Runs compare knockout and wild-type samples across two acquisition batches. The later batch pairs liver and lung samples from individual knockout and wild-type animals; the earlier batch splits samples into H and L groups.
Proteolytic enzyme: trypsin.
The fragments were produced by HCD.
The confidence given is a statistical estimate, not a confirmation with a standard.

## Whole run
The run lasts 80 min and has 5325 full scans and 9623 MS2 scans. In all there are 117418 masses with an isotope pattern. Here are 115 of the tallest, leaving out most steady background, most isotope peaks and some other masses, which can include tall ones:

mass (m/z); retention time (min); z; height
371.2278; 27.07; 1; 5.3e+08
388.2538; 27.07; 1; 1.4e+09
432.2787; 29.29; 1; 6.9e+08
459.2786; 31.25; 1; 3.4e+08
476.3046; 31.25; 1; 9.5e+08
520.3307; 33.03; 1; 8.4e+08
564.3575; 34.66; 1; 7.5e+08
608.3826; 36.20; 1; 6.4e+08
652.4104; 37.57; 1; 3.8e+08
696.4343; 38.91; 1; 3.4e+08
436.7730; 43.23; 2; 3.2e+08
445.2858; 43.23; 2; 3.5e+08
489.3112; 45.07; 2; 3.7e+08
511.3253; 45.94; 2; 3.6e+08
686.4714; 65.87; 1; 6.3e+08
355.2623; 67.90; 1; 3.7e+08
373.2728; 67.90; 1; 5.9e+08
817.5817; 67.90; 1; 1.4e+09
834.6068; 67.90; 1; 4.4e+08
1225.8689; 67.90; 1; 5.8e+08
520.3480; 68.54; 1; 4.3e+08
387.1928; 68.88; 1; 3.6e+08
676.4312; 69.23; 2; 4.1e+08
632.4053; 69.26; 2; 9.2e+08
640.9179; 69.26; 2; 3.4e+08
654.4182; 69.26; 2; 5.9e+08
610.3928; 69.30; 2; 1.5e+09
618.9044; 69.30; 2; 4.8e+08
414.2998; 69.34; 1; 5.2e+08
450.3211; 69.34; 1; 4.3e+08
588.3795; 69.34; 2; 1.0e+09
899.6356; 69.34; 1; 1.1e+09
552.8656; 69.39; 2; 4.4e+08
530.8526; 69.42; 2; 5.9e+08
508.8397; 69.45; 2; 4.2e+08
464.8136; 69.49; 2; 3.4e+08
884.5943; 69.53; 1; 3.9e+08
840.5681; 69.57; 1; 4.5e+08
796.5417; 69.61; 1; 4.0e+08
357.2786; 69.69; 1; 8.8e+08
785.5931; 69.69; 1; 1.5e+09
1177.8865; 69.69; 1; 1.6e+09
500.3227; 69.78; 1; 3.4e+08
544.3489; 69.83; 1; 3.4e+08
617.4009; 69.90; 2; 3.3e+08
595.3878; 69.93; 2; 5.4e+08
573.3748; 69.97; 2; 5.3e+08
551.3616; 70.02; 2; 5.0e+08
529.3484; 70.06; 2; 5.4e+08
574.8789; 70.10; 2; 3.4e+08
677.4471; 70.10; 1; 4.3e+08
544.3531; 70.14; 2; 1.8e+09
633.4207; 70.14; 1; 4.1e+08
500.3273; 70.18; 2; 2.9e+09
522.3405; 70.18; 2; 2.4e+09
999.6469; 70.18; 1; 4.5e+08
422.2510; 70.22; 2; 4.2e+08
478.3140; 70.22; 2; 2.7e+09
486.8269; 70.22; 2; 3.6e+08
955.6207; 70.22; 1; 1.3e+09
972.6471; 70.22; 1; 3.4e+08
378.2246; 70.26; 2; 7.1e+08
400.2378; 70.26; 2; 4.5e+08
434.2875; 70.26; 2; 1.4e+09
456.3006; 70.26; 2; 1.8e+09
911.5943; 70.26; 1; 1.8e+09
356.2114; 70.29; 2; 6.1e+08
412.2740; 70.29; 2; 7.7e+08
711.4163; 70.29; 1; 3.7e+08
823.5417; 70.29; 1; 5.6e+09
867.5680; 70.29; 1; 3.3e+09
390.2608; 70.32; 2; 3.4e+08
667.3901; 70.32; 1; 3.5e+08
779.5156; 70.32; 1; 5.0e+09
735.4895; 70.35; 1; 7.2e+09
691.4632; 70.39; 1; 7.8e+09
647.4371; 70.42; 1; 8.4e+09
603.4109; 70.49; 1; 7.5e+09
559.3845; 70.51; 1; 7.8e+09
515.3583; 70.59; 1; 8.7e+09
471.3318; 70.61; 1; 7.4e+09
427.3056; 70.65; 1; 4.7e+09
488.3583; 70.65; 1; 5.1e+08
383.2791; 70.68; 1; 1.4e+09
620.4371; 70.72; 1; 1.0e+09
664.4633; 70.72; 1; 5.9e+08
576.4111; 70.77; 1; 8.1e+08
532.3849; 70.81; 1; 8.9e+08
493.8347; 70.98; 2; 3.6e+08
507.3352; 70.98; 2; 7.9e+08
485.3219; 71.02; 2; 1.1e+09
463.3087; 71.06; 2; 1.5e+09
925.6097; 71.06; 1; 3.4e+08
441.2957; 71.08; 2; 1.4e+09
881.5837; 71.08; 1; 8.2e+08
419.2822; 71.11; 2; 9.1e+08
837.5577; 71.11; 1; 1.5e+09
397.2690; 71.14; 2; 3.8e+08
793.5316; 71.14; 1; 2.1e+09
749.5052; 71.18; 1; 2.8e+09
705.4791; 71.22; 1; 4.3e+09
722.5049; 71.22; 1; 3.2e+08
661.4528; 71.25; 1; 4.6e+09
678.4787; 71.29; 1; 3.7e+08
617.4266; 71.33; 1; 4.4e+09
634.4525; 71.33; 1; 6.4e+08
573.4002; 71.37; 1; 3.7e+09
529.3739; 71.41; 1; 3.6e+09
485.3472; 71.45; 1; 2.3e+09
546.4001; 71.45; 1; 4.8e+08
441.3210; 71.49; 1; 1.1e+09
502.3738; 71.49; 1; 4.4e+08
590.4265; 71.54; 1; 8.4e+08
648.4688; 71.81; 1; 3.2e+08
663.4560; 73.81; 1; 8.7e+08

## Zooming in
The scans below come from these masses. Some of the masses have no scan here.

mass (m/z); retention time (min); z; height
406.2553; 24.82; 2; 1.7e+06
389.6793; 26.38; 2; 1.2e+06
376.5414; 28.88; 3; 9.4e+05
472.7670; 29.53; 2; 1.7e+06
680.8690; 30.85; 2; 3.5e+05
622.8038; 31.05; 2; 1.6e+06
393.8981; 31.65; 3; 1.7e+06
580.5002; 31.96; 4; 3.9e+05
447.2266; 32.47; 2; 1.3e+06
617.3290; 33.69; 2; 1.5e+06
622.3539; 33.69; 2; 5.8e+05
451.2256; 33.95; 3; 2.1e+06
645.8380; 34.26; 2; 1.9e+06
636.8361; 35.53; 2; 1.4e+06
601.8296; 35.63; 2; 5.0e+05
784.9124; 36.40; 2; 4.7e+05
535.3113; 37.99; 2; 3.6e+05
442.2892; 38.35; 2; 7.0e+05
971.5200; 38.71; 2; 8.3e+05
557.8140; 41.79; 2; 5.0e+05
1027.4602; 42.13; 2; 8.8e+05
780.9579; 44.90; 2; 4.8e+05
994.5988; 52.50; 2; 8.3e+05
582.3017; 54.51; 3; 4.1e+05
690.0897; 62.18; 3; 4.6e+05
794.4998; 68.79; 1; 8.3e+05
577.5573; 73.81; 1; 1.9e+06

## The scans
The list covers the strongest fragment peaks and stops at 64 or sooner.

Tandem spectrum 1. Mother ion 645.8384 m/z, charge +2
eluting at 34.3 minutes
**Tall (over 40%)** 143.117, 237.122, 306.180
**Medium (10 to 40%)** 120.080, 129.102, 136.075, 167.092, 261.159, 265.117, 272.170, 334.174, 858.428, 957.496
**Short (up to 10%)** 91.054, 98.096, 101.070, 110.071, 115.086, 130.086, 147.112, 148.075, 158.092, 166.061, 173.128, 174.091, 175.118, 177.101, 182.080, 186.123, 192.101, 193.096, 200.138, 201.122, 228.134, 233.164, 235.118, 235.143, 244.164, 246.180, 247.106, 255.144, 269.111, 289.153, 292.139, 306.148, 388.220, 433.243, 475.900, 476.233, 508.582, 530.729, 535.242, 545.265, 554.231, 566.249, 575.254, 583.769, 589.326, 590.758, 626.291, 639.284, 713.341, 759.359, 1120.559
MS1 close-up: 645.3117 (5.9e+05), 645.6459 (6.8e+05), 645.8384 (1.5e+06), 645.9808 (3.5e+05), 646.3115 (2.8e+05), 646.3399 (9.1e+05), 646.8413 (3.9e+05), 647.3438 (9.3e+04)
Marked peaks: 175.118: y1+ +R; 272.170: y2+ +P; 545.265: y5+ +GSE; 759.359: y7+ +DV; 858.428: y8+ +V; 957.496: y9+ +V; 1120.559: y10+ +Y; 334.174: b2+ +(cam)-IY; 433.243: b3+ +V; 158.092: y1-NH3+; 255.144: y2-NH3+; 143.117: a1+; 306.180: a2+; 136.075: imm(Y)
Peptide: (cam)-IYVVDVGSEPR
Assignment confidence: highly likely

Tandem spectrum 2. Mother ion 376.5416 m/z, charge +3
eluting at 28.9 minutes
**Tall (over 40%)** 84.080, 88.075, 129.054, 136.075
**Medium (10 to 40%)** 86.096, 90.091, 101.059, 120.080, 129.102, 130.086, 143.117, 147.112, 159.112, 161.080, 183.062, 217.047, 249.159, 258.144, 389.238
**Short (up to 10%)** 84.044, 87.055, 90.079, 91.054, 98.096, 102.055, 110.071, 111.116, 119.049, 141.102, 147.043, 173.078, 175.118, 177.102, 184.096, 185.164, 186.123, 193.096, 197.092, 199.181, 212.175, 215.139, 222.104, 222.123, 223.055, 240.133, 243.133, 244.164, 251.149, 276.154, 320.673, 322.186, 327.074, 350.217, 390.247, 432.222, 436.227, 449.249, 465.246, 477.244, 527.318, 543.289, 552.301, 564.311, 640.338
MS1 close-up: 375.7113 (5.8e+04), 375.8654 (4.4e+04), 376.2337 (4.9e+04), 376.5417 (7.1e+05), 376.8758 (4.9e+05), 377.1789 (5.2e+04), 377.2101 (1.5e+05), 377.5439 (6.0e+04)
Marked peaks: 147.112: y1+ +K; 276.154: y2+ +E; 389.238: y3+ +L; 552.301: y4+ +Y; 186.123: b1+ +(cam)-K; 477.244: b4+ +FSG; 129.102: y1-H2O+; 130.086: y1-NH3+; 258.144: y2-H2O+; 449.249: a4+; 564.311: p++; 84.044: imm(E-H2O); 84.080: imm(K-NH3); 86.096: imm(L/I); 102.055: imm(E); 120.080: imm(F); 136.075: imm(Y)
Peptide: (cam)-KFSGVYLEK
Assignment confidence: about even

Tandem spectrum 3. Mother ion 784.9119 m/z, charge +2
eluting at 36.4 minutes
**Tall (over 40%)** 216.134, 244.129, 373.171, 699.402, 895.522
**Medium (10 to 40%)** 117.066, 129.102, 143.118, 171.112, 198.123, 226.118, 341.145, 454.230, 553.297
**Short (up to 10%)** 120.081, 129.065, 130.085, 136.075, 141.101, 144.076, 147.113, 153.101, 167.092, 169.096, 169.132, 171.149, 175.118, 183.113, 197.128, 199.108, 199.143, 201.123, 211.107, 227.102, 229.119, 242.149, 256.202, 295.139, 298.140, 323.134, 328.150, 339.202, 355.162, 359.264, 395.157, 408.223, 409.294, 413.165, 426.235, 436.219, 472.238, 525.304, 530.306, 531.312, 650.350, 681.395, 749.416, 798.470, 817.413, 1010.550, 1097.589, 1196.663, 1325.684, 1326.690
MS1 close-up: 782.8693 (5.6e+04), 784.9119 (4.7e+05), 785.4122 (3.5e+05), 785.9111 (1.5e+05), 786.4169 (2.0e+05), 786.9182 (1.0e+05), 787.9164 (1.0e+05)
Marked peaks: 147.113: y1+ +K; 359.264: y3+ +LV; 531.312: y5+ +GD; 699.402: y7+ +PA; 798.470: y8+ +V; 895.522: y9+ +P; 1010.550: y10+ +D; 1097.589: y11+ +S; 1325.684: y13+ +EV; 244.129: b2+ +(cam)-SV; 373.171: b3+ +E; 472.238: b4+ +V; 129.102: y1-H2O+; 130.085: y1-NH3+; 681.395: y7-H2O+; 226.118: b2-H2O+; 355.162: b3-H2O+; 454.230: b4-H2O+; 117.066: a1+; 216.134: a2+; 129.065: int. AG; 141.101: int. PA-CO; 169.096: int. PA; 169.132: int. PV-CO; 197.128: int. PV; 201.123: int. VE-CO; 211.107: int. VE-H2O; 229.119: int. VE; 341.145: int. PAGD; 553.297: int. PAGDLV; 1326.690: y13+ M+1
Peptide: (cam)-SVEVSDPVPAGDLVK
Assignment confidence: more likely than not

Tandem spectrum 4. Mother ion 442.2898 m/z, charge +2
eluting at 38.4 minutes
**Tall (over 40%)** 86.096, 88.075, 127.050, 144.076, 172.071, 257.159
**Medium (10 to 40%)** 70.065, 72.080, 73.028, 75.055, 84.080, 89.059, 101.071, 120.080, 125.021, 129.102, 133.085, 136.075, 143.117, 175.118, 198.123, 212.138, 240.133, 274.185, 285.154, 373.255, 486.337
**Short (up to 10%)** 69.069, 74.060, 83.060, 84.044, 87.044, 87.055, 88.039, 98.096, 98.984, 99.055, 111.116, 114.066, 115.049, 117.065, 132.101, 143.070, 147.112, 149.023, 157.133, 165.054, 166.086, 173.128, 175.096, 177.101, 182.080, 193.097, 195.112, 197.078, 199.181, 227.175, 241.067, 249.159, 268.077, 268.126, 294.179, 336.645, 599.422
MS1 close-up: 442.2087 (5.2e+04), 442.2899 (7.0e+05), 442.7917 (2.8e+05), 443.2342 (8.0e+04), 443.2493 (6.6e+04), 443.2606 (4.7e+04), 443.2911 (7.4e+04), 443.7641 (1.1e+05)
Marked peaks: 175.118: y1+ +R; 274.185: y2+ +V; 373.255: y3+ +V; 486.337: y4+ +L; 599.422: y5+ +I; 172.071: b1+ +(cam)-N; 285.154: b2+ +L; 268.126: b2-NH3+; 144.076: a1+; 257.159: a2+; 199.181: int. LI-CO; 227.175: int. LI; 72.080: imm(V); 86.096: imm(L/I); 87.055: imm(N)
Peptide: (cam)-NLILVVR
Assignment confidence: highly likely

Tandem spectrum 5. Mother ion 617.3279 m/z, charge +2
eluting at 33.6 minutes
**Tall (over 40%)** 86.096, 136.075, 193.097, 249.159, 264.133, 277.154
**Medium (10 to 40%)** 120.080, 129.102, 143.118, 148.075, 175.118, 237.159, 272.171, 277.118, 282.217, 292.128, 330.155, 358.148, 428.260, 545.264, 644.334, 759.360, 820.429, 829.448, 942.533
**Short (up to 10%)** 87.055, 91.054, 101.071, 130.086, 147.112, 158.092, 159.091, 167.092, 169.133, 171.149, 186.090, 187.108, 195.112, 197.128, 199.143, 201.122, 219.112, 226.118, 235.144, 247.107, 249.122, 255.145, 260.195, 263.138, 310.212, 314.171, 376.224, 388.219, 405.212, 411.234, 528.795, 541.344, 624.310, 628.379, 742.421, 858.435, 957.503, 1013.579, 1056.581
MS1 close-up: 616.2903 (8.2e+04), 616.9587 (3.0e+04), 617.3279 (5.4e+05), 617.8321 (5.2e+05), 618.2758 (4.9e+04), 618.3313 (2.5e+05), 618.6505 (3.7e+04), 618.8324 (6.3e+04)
Against scan 1, the neutral mass is about 57.02 Da lighter. Recurring here: that scan's y1+, y2+, y5+, y7+, y8+ and y9+. Moved by the same mass: that scan's b2+ to 277.154, b3+ to 376.224.
Marked peaks: 175.118: y1+ +R; 272.171: y2+ +P; 545.264: y5+ +GSE; 644.334: y6+ +V; 759.360: y7+ +D; 858.435: y8+ +V; 957.503: y9+ +V; 277.154: b2+ +IY; 376.224: b3+ +V; 158.092: y1-NH3+; 255.145: y2-NH3+; 264.133: y5-H2O++; 249.159: a2+; 171.149: int. VV-CO; 199.143: int. VV; 235.144: int. YV-CO; 263.138: int. YV; 314.171: int. VVD; 86.096: imm(L/I); 136.075: imm(Y)
Peptide: IYVVDVGSEPR
Assignment confidence: almost certain

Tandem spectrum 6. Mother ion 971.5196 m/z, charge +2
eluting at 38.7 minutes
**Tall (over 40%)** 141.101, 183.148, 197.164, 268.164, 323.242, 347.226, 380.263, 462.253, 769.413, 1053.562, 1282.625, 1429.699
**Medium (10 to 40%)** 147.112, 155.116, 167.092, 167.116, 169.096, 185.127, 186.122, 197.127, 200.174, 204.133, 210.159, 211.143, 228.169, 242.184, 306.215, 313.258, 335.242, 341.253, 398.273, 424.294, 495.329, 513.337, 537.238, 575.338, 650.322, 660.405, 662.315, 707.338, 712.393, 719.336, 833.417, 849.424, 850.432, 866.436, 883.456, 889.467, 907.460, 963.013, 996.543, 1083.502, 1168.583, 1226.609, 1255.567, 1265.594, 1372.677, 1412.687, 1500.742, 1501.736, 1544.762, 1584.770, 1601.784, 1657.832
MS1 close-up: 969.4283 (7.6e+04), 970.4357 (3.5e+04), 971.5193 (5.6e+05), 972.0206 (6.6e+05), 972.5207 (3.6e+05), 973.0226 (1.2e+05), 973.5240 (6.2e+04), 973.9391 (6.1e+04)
Marked peaks: 147.112: y1+ +K; 347.226: y3+ +SL; 462.253: y4+ +D; 575.338: y5+ +L; 769.413: y6+ +H(cam); 883.456: y7+ +N; 996.543: y8+ +L; 1053.562: y9+ +G; 1168.583: y10+ +D; 1282.625: y11+ +N; 1429.699: y12+ +F; 1500.742: y13+ +A; 1601.784: y14+ +T; 907.460: y16++ +VI; 228.169: b2+ +KV; 341.253: b3+ +I; 513.337: b5+ +TA; 660.405: b6+ +F; 889.467: b8+ +ND; 242.184: y2-H2O+; 866.436: y7-NH3+; 1265.594: y11-NH3+; 1412.687: y12-NH3+; 1584.770: y14-NH3+; 849.424: y15-NH3++; 210.159: b2-H2O+; 211.143: b2-NH3+; 323.242: b3-H2O+; 424.294: b4-H2O+; 495.329: b5-H2O+; 833.417: b15-NH3++; 200.174: a2+; 313.258: a3+; 963.013: p-NH3++; 537.238: int. NH(cam)LD; 1501.736: y13+ M+1
Peptide: KVITAFNDGLNH(cam)LDSLK
Assignment confidence: more likely than not

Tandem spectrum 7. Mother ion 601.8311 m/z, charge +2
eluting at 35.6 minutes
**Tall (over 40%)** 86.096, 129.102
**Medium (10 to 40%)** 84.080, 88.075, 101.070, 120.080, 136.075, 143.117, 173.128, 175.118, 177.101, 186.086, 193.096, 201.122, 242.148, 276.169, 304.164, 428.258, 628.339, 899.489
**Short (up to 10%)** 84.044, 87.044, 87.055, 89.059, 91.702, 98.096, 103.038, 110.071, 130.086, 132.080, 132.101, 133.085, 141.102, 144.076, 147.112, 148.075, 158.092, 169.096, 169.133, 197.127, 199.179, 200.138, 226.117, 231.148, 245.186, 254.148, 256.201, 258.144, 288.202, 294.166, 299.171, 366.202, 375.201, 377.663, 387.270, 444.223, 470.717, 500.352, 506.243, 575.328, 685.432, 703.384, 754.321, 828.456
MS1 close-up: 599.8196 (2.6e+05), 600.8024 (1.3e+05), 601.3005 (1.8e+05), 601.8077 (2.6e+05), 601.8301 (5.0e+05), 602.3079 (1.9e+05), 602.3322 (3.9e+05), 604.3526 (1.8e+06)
Marked peaks: 175.118: y1+ +R; 628.339: y5+; 828.456: y7+ +SL; 304.164: b2+ +(cam)-VF; 375.201: b3+ +A; 899.489: b8+; 158.092: y1-NH3+; 444.223: b4-H2O+; 129.102: a1+; 276.169: a2+; 173.128: int. SL-CO; 201.122: int. SL; 226.117: int. PQ; 84.044: imm(E-H2O); 86.096: imm(L/I); 101.070: imm(Q); 120.080: imm(F)
Peptide: (cam)-VFASLPQVER
Assignment confidence: about even

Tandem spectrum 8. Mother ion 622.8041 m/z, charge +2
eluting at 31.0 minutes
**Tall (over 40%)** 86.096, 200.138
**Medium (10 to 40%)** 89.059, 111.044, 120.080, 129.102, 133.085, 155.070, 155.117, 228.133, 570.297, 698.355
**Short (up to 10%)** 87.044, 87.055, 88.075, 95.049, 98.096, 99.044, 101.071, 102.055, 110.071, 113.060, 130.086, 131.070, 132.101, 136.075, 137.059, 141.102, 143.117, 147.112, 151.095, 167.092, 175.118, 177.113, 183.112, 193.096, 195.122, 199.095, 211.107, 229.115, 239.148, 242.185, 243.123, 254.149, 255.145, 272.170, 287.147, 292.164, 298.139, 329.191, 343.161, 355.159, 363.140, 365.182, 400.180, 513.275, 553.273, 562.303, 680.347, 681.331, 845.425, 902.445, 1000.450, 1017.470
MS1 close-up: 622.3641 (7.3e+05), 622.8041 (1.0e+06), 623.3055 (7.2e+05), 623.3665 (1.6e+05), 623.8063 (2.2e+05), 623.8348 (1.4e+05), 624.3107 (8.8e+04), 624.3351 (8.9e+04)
Marked peaks: 175.118: y1+ +R; 272.170: y2+ +P; 329.191: y3+ +G; 513.275: y5+ +PS; 570.297: y6+ +G; 698.355: y7+ +Q; 845.425: y8+ +F; 902.445: y9+ +G; 1017.470: y10+ +D; 228.133: b2+ +(cam)-GL; 343.161: b3+ +D; 400.180: b4+ +G; 255.145: y2-NH3+; 553.273: y6-NH3+; 680.347: y7-H2O+; 681.331: y7-NH3+; 1000.450: y10-NH3+; 87.055: a1+; 200.138: a2+; 229.115: int. LD; 86.096: imm(L/I); 101.071: imm(Q); 120.080: imm(F)
Peptide: (cam)-GLDGFQGPSGPR
Assignment confidence: more likely than not

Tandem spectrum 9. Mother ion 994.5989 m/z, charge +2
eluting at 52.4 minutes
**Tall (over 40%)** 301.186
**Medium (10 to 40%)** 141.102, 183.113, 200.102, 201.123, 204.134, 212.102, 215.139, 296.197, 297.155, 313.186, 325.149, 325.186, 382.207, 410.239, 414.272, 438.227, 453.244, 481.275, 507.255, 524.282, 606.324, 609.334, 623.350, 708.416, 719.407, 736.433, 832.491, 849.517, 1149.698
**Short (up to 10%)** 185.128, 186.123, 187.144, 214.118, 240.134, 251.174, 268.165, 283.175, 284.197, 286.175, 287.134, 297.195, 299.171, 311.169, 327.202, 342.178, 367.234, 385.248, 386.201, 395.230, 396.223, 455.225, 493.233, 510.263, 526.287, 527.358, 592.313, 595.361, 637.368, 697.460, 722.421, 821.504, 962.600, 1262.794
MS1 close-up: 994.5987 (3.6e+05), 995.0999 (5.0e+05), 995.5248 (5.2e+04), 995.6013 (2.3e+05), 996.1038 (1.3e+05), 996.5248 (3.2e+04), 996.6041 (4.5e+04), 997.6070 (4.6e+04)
Marked peaks: nothing assigned
Peptide: no peptide assigned

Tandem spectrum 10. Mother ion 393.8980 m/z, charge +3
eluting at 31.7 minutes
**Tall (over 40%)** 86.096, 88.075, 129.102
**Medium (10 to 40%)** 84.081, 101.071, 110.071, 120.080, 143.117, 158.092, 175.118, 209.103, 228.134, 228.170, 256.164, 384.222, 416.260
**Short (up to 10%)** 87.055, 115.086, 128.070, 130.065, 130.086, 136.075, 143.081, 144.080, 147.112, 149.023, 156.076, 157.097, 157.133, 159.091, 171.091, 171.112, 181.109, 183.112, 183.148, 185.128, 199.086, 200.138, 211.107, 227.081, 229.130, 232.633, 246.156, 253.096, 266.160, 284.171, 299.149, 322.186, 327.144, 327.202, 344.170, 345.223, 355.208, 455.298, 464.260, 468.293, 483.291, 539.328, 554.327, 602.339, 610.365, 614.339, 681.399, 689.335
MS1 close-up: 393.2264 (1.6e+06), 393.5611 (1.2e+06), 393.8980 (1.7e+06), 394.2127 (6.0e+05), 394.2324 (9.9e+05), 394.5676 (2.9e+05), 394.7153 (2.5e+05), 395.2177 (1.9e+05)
Marked peaks: 147.112: y1+ +K; 284.171: y2+ +H; 157.097: b1+ +(cam)-V; 256.164: b2+ +V; 327.202: b3+ +A; 384.222: b4+ +G; 483.291: b5+ +V; 554.327: b6+ +A; 130.086: y1-NH3+; 266.160: y2-H2O+; 129.102: a1+; 228.170: a2+; 455.298: a5+; 228.134: int. VAG; 84.081: imm(K-NH3); 86.096: imm(L/I); 110.071: imm(H)
Peptide: (cam)-VVAGVATALGHK
Assignment confidence: more likely than not

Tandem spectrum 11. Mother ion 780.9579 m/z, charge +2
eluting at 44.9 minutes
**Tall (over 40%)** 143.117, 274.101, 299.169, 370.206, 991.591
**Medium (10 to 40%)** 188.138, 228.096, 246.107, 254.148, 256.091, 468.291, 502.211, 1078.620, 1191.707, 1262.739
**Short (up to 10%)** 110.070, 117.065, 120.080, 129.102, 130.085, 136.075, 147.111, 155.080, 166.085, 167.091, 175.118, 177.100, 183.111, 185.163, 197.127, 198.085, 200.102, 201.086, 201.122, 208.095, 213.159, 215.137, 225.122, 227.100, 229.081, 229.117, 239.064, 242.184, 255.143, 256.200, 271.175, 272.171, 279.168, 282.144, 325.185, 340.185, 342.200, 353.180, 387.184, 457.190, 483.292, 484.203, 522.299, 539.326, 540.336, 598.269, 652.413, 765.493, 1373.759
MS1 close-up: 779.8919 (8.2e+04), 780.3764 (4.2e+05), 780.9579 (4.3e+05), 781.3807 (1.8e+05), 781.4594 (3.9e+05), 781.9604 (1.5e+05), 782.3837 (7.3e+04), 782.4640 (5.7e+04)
Marked peaks: 175.118: y1+ +R; 272.171: y2+ +P; 468.291: y4+ +PV; 539.326: y5+ +A; 652.413: y6+ +L; 765.493: y7+ +L; 991.591: y9+ +PE; 1078.620: y10+ +S; 1191.707: y11+ +L; 1262.739: y12+ +A; 299.169: b2+ +(cam)-LQ; 370.206: b3+ +A; 483.292: b4+ +L; 255.143: y2-NH3+; 522.299: y5-NH3+; 1373.759: y13-NH3+; 282.144: b2-NH3+; 353.180: b3-NH3+; 143.117: a1+; 271.175: a2+; 183.111: int. LS-H2O; 197.127: int. PV; 200.102: int. QA; 201.122: int. LS; 227.100: int. PE; 340.185: int. PEL
Peptide: (cam)-LQALSPELLAPVPR
Assignment confidence: more likely than not

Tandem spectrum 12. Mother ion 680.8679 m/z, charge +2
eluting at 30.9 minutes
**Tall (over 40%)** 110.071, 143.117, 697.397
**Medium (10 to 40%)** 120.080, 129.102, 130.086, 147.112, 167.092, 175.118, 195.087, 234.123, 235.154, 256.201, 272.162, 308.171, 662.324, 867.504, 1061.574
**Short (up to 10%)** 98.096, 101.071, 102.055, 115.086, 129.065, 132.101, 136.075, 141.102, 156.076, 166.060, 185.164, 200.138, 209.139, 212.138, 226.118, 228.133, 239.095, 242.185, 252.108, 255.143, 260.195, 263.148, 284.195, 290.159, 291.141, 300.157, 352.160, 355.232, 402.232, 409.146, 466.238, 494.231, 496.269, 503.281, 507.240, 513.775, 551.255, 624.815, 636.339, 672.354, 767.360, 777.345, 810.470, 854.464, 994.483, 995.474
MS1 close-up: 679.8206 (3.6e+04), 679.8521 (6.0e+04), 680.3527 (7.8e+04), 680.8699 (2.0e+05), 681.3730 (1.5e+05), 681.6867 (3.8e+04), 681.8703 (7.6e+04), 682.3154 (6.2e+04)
Marked peaks: 175.118: y1+ +R; 697.397: y6+; 810.470: y7+ +L; 867.504: y8+ +G; 1061.574: y10+ +GH; 300.157: b2+ +(cam)-LE; 494.231: b4+ +GH; 551.255: b5+ +G; 255.143: y2-NH3+; 143.117: a1+; 272.162: a2+; 466.238: a4+; 672.354: p-NH3++; 167.092: int. GH-CO; 195.087: int. GH; 200.138: int. NL-CO; 228.133: int. NL; 252.108: int. GHG; 308.171: int. HGL; 102.055: imm(E); 110.071: imm(H)
Peptide: (cam)-LEGHGLPTNLPR
Assignment confidence: less likely
Could also be: LEGH(cam)GLPTNLPR (less likely)

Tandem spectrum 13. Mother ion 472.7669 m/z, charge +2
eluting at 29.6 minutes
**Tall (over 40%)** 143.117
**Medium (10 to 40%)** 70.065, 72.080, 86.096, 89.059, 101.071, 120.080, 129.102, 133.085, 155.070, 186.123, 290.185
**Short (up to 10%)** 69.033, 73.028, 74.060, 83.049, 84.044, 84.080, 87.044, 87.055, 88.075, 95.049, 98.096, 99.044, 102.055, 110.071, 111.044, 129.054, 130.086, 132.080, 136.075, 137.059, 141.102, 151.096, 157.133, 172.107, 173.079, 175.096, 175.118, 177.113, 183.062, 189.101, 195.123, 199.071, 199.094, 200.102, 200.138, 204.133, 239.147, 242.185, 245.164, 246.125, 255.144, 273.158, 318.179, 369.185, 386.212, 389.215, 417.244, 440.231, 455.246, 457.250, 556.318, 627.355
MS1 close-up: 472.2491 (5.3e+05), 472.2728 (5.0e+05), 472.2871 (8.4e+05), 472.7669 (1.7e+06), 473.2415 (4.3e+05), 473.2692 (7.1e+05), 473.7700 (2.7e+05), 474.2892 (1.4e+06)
Marked peaks: 175.118: y1+ +R; 386.212: y3+ +PN; 457.250: y4+ +A; 556.318: y5+ +V; 627.355: y6+ +A; 318.179: b2+ +(cam)-LF; 389.215: b3+ +A; 369.185: y3-NH3+; 143.117: a1+; 290.185: a2+; 70.065: imm(P); 72.080: imm(V); 86.096: imm(L/I); 87.055: imm(N); 120.080: imm(F)
Peptide: (cam)-LFAVAPNR
Assignment confidence: about even

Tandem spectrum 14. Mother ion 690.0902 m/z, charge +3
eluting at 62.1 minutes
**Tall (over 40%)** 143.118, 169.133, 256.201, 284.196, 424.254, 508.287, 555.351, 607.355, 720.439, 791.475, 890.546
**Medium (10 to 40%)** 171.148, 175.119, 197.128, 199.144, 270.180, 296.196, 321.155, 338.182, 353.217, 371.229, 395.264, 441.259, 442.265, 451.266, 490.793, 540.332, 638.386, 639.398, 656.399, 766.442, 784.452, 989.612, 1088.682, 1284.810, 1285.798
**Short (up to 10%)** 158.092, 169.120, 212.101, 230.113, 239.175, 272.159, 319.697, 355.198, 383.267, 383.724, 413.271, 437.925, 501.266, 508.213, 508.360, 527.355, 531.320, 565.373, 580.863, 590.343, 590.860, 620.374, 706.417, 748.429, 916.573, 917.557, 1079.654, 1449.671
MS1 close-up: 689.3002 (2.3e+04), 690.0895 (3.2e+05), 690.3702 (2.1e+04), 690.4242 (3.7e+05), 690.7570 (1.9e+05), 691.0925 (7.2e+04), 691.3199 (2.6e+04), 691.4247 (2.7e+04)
Marked peaks: 175.119: y1+ +R; 338.182: y2+ +Y; 451.266: y3+ +L; 508.287: y4+ +G; 607.355: y5+ +V; 720.439: y6+ +I; 791.475: y7+ +A; 890.546: y8+ +V; 989.612: y9+ +V; 1088.682: y10+ +V; 1284.810: y12+ +PV; 284.196: b2+ +(cam)-IL; 371.229: b3+ +S; 442.265: b4+ +A; 555.351: b5+ +I; 656.399: b6+ +T; 784.452: b7+ +Q; 1079.654: b10+ +PVV; 158.092: y1-NH3+; 321.155: y2-NH3+; 353.217: b3-H2O+; 424.254: b4-H2O+; 638.386: b6-H2O+; 766.442: b7-H2O+; 143.118: a1+; 256.201: a2+; 527.355: a5+; 169.133: int. PV-CO; 171.148: int. VV-CO; 197.128: int. PV; 199.144: int. VV; 212.101: int. TQ-H2O; 230.113: int. TQ; 270.180: int. VVA; 272.159: int. LSA; 296.196: int. PVV; 383.267: int. VVAI; 395.264: int. PVVV; 565.373: int. PVVVVA
Peptide: (cam)-ILSAITQPVVVVAIVGLYR
Assignment confidence: more likely than not

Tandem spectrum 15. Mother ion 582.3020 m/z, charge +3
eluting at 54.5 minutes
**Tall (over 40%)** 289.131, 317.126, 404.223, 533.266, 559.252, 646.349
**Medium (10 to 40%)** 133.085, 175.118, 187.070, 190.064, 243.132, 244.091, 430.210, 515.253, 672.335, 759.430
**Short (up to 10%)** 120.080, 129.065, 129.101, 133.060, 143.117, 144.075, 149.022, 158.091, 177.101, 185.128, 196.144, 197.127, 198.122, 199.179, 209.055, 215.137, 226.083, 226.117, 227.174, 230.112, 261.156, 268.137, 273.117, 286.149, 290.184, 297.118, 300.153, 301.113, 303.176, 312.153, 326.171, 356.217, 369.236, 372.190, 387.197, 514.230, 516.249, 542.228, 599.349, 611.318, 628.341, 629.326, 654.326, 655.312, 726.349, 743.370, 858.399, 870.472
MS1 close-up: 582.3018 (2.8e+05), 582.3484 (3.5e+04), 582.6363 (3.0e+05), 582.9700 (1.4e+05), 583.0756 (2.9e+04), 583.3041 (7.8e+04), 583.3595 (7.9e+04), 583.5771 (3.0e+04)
Marked peaks: 175.118: y1+ +R; 303.176: y2+ +Q; 404.223: y3+ +T; 533.266: y4+ +E; 646.349: y5+ +L; 759.430: y6+ +I; 317.126: b2+ +(cam)-C(cam)V; 430.210: b3+ +L; 559.252: b4+ +E; 672.335: b5+ +L; 743.370: b6+ +A; 858.399: b7+ +D; 158.091: y1-NH3+; 286.149: y2-NH3+; 387.197: y3-NH3+; 515.253: y4-H2O+; 628.341: y5-H2O+; 629.326: y5-NH3+; 870.472: y7-NH3+; 654.326: b5-H2O+; 190.064: a1+; 289.131: a2+; 185.128: int. LA; 187.070: int. AD; 199.179: int. IL-CO; 215.137: int. LE-CO; 227.174: int. IL; 230.112: int. TQ; 243.132: int. LE; 244.091: int. DQ; 300.153: int. LAD; 356.217: int. LEL
Peptide: (cam)-C(cam)VLELADQILETQR
Assignment confidence: more likely than not

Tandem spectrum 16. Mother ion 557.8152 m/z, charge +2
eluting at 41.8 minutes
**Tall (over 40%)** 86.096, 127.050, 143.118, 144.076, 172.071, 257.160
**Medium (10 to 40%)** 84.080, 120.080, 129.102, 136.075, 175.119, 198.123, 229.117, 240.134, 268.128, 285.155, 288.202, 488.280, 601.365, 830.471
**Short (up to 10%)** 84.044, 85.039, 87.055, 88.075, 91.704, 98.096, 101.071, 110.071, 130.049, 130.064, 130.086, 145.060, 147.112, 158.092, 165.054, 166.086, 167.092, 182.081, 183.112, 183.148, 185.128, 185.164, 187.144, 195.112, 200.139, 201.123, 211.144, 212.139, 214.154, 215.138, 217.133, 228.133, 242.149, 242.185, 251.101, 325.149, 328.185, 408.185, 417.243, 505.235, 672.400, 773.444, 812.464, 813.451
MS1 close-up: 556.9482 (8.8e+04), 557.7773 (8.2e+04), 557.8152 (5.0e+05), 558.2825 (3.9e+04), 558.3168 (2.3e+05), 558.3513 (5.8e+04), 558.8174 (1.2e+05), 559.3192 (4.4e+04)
Marked peaks: 175.119: y1+ +R; 288.202: y2+ +L; 417.243: y3+ +E; 488.280: y4+ +A; 601.365: y5+ +L; 672.400: y6+ +A; 773.444: y7+ +T; 830.471: y8+ +G; 172.071: b1+ +(cam)-N; 285.155: b2+ +L; 158.092: y1-NH3+; 812.464: y8-H2O+; 813.451: y8-NH3+; 268.128: b2-NH3+; 325.149: b3-NH3+; 144.076: a1+; 257.160: a2+; 185.128: int. AL; 84.044: imm(E-H2O); 86.096: imm(L/I); 87.055: imm(N)
Peptide: (cam)-NLGTALAELR
Assignment confidence: more likely than not

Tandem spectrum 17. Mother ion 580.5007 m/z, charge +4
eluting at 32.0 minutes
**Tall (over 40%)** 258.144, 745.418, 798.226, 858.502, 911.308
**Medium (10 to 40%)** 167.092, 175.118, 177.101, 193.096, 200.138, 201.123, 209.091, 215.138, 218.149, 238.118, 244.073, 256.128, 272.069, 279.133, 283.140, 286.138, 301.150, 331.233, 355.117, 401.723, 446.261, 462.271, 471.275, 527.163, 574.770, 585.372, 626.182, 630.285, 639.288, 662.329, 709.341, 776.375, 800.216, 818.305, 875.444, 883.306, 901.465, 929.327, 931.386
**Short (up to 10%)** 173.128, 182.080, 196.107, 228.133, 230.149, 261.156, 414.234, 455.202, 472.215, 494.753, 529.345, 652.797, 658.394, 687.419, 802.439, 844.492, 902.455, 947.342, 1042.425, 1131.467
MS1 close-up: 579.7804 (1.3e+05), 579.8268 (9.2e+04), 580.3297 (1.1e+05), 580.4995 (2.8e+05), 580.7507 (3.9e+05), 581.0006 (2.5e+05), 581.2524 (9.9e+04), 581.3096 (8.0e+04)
Marked peaks: 218.149: y2+ +AK; 331.233: y3+ +L; 687.419: y6+ +RAE; 802.439: y7+ +D; 401.723: y7++; 494.753: y9++ +AD; 574.770: y10++ +C(cam); 639.288: y11++ +E; 929.327: b7+; 200.138: y2-H2O+; 201.123: y2-NH3+; 630.285: y11-H2O++; 272.069: b2-H2O+; 626.182: b4-H2O+; 798.226: b6-H2O+; 911.308: b7-H2O+; 286.138: int. GDL; 472.215: int. DRAE; 527.163: int. C(cam)H(cam)GD
Peptide: EC(cam)C(cam)H(cam)GDLLEC(cam)ADDRAELAK
Assignment confidence: less likely
Could also be: (cam)-EC(cam)C(cam)HGDLLEC(cam)ADDRAELAK (less likely)

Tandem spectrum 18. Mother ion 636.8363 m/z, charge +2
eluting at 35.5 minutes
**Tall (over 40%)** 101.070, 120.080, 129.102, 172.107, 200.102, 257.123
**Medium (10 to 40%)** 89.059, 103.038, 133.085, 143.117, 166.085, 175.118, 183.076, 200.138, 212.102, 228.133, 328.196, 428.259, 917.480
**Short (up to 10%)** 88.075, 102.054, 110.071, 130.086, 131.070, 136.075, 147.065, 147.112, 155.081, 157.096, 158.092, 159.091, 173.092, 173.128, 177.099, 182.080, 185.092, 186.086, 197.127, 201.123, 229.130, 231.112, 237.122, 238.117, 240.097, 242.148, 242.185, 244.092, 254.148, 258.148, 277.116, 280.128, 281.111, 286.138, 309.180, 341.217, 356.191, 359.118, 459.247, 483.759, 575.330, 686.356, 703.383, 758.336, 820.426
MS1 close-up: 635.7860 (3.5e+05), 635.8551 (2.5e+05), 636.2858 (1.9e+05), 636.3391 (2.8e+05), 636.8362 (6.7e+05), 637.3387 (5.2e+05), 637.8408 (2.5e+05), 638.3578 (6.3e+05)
Marked peaks: 175.118: y1+ +R; 575.330: y4+ +ITW; 820.426: y7+ +SAS; 917.480: y8+ +P; 459.247: y8++; 200.102: b2+ +(cam)-AA; 257.123: b3+ +G; 356.191: b4+ +V; 158.092: y1-NH3+; 101.070: a1+; 172.107: a2+; 229.130: a3+; 328.196: a4+; 129.102: int. GV-CO; 157.096: int. GV; 173.128: int. SI-CO; 185.092: int. PS; 197.127: int. VP; 201.123: int. SI; 228.133: int. AGV; 254.148: int. GVP; 159.091: imm(W)
Peptide: (cam)-AAGVPSASITWR
Assignment confidence: about even

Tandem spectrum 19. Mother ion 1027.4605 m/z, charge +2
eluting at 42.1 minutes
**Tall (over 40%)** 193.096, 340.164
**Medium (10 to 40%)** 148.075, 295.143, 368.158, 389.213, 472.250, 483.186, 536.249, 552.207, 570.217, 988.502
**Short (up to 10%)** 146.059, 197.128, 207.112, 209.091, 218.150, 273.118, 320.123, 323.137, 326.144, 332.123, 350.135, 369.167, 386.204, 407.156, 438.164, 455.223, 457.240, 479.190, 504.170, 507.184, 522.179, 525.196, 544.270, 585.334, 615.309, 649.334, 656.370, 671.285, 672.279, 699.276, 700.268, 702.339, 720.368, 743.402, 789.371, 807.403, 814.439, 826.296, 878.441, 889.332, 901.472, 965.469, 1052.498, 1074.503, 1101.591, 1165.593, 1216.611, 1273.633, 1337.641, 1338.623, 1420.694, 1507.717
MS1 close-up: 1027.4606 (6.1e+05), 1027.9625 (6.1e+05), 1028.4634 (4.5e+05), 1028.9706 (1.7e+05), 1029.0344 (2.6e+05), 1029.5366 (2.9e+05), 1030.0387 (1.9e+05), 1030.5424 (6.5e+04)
Marked peaks: 218.150: y2+ +AK; 389.213: y4+ +GN; 536.249: y5+ +M(ox); 649.334: y6+ +I; 720.368: y7+ +A; 807.403: y8+ +S; 878.441: y9+ +A; 965.469: y10+ +S; 1052.498: y11+ +S; 1165.593: y12+ +L; 1337.641: y14+ +GD; 368.158: b2+ +(cam)-YF; 483.186: b3+ +D; 570.217: b4+ +S; 889.332: b7+ +FGD; 472.250: y5-CH4SO+; 585.334: y6-CH4SO+; 656.370: y7-CH4SO+; 743.402: y8-CH4SO+; 814.439: y9-CH4SO+; 901.472: y10-CH4SO+; 988.502: y11-CH4SO+; 1101.591: y12-CH4SO+; 1216.611: y13-CH4SO+; 1273.633: y14-CH4SO+; 1420.694: y15-CH4SO+; 552.207: b4-H2O+; 699.276: b5-H2O+; 193.096: a1+; 340.164: a2+; 320.123: int. FGD; 332.123: int. FDS-H2O; 350.135: int. FDS; 407.156: int. DSFG
Peptide: (cam)-YFDSFGDLSSASAIM(ox)GNAK
Assignment confidence: more likely than not

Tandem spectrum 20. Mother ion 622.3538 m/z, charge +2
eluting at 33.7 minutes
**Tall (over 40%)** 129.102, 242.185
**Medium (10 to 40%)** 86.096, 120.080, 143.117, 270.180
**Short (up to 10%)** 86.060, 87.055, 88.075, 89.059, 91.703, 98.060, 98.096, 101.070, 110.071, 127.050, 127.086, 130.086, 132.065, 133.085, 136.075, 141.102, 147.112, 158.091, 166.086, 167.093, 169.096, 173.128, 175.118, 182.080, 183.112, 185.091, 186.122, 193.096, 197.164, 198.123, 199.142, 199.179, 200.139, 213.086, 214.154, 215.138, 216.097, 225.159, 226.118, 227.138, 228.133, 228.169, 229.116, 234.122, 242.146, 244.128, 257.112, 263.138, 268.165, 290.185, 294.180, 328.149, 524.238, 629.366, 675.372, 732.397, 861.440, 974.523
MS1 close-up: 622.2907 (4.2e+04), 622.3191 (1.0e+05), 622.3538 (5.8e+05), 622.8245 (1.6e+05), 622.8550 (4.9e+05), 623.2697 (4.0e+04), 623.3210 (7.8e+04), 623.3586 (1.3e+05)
Marked peaks: 175.118: y1+ +R; 675.372: y6+; 732.397: y7+ +G; 861.440: y8+ +E; 974.523: y9+ +I; 270.180: b2+ +(cam)-VL; 158.091: y1-NH3+; 129.102: a1+; 242.185: a2+; 200.139: int. IN-CO; 228.133: int. IN; 86.096: imm(L/I); 87.055: imm(N)
Peptide: (cam)-VLIEGSINSVR
Assignment confidence: more likely than not

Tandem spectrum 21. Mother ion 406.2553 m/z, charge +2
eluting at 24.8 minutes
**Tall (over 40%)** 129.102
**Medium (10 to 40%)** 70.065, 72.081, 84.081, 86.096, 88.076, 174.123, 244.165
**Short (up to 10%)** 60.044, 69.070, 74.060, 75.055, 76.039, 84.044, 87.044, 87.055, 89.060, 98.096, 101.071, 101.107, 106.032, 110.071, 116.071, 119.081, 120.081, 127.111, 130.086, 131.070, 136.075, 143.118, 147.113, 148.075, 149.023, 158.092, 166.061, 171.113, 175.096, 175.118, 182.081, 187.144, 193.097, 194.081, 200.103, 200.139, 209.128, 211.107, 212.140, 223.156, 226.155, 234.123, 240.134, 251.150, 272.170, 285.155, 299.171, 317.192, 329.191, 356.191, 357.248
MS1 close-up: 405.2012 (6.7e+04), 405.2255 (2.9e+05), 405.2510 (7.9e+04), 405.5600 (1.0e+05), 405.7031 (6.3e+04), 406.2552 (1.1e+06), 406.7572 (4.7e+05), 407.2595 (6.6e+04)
Marked peaks: nothing assigned
Peptide: unassigned

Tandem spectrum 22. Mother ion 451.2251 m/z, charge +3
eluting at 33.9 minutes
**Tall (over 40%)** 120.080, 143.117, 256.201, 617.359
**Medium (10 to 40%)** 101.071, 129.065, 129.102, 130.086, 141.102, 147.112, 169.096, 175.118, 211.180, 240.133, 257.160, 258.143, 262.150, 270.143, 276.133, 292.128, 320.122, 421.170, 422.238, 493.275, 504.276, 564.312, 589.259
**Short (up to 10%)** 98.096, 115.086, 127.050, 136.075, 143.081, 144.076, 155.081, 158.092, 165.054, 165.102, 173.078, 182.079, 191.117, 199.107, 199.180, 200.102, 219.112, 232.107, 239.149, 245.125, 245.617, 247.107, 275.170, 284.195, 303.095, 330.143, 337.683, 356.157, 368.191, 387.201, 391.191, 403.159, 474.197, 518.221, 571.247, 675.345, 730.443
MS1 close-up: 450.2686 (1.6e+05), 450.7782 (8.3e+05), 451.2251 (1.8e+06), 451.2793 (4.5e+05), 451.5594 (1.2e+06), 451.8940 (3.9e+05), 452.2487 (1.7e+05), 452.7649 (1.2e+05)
Marked peaks: 147.112: y1+ +K; 275.170: y2+ +Q; 422.238: y3+ +F; 493.275: y4+ +A; 564.312: y5+ +A; 320.122: b2+ +(cam)-DF; 421.170: b3+ +T; 518.221: b4+ +P; 589.259: b5+ +A; 129.102: y1-H2O+; 130.086: y1-NH3+; 257.160: y2-H2O+; 258.143: y2-NH3+; 675.345: y6-NH3+; 403.159: b3-H2O+; 571.247: b5-H2O+; 292.128: a2+; 240.133: int. PAA; 270.143: int. TPA; 368.191: int. PAAQ; 101.071: imm(Q); 120.080: imm(F)
Peptide: (cam)-DFTPAAQAAFQK
Assignment confidence: more likely than not

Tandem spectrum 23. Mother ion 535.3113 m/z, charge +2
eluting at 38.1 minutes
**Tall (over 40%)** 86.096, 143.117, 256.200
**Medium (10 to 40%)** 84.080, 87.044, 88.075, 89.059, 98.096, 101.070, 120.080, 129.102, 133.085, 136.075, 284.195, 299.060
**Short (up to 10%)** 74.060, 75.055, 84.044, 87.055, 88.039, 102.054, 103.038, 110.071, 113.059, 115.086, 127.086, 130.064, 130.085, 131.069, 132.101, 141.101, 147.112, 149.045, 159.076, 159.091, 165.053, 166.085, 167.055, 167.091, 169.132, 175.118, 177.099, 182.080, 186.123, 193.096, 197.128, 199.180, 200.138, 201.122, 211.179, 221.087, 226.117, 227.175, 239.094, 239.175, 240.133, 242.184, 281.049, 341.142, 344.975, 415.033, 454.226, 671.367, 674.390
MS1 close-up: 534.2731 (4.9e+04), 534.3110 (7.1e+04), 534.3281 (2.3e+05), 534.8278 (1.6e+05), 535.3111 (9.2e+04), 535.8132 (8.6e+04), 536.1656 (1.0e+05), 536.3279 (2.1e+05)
Marked peaks: nothing assigned
Peptide: none found

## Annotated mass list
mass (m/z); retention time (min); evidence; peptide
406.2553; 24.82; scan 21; unknown
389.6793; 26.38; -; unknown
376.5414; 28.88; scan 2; (cam)-KFSGVYLEK (uncertain)
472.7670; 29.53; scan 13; (cam)-LFAVAPNR (only a guess)
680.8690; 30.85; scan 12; (cam)-LEGHGLPTNLPR (only a guess)
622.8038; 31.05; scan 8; (cam)-GLDGFQGPSGPR (uncertain)
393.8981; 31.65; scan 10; (cam)-VVAGVATALGHK (uncertain)
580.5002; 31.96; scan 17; EC(cam)C(cam)H(cam)GDLLEC(cam)ADDRAELAK (only a guess)
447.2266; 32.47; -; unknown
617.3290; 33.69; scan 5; IYVVDVGSEPR
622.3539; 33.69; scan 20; (cam)-VLIEGSINSVR (uncertain)
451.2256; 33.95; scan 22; (cam)-DFTPAAQAAFQK (uncertain)
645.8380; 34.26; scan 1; (cam)-IYVVDVGSEPR
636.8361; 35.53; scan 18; (cam)-AAGVPSASITWR (only a guess)
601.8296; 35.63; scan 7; (cam)-VFASLPQVER (only a guess)
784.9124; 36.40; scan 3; (cam)-SVEVSDPVPAGDLVK (uncertain)
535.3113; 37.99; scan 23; unknown
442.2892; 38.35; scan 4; (cam)-NLILVVR
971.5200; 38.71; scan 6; KVITAFNDGLNH(cam)LDSLK (uncertain)
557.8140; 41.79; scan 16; (cam)-NLGTALAELR (uncertain)
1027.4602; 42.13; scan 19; (cam)-YFDSFGDLSSASAIM(ox)GNAK (uncertain)
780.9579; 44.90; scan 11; (cam)-LQALSPELLAPVPR (uncertain)
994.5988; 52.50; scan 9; unknown
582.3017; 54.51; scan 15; (cam)-C(cam)VLELADQILETQR (uncertain)
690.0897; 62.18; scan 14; (cam)-ILSAITQPVVVVAIVGLYR (uncertain)
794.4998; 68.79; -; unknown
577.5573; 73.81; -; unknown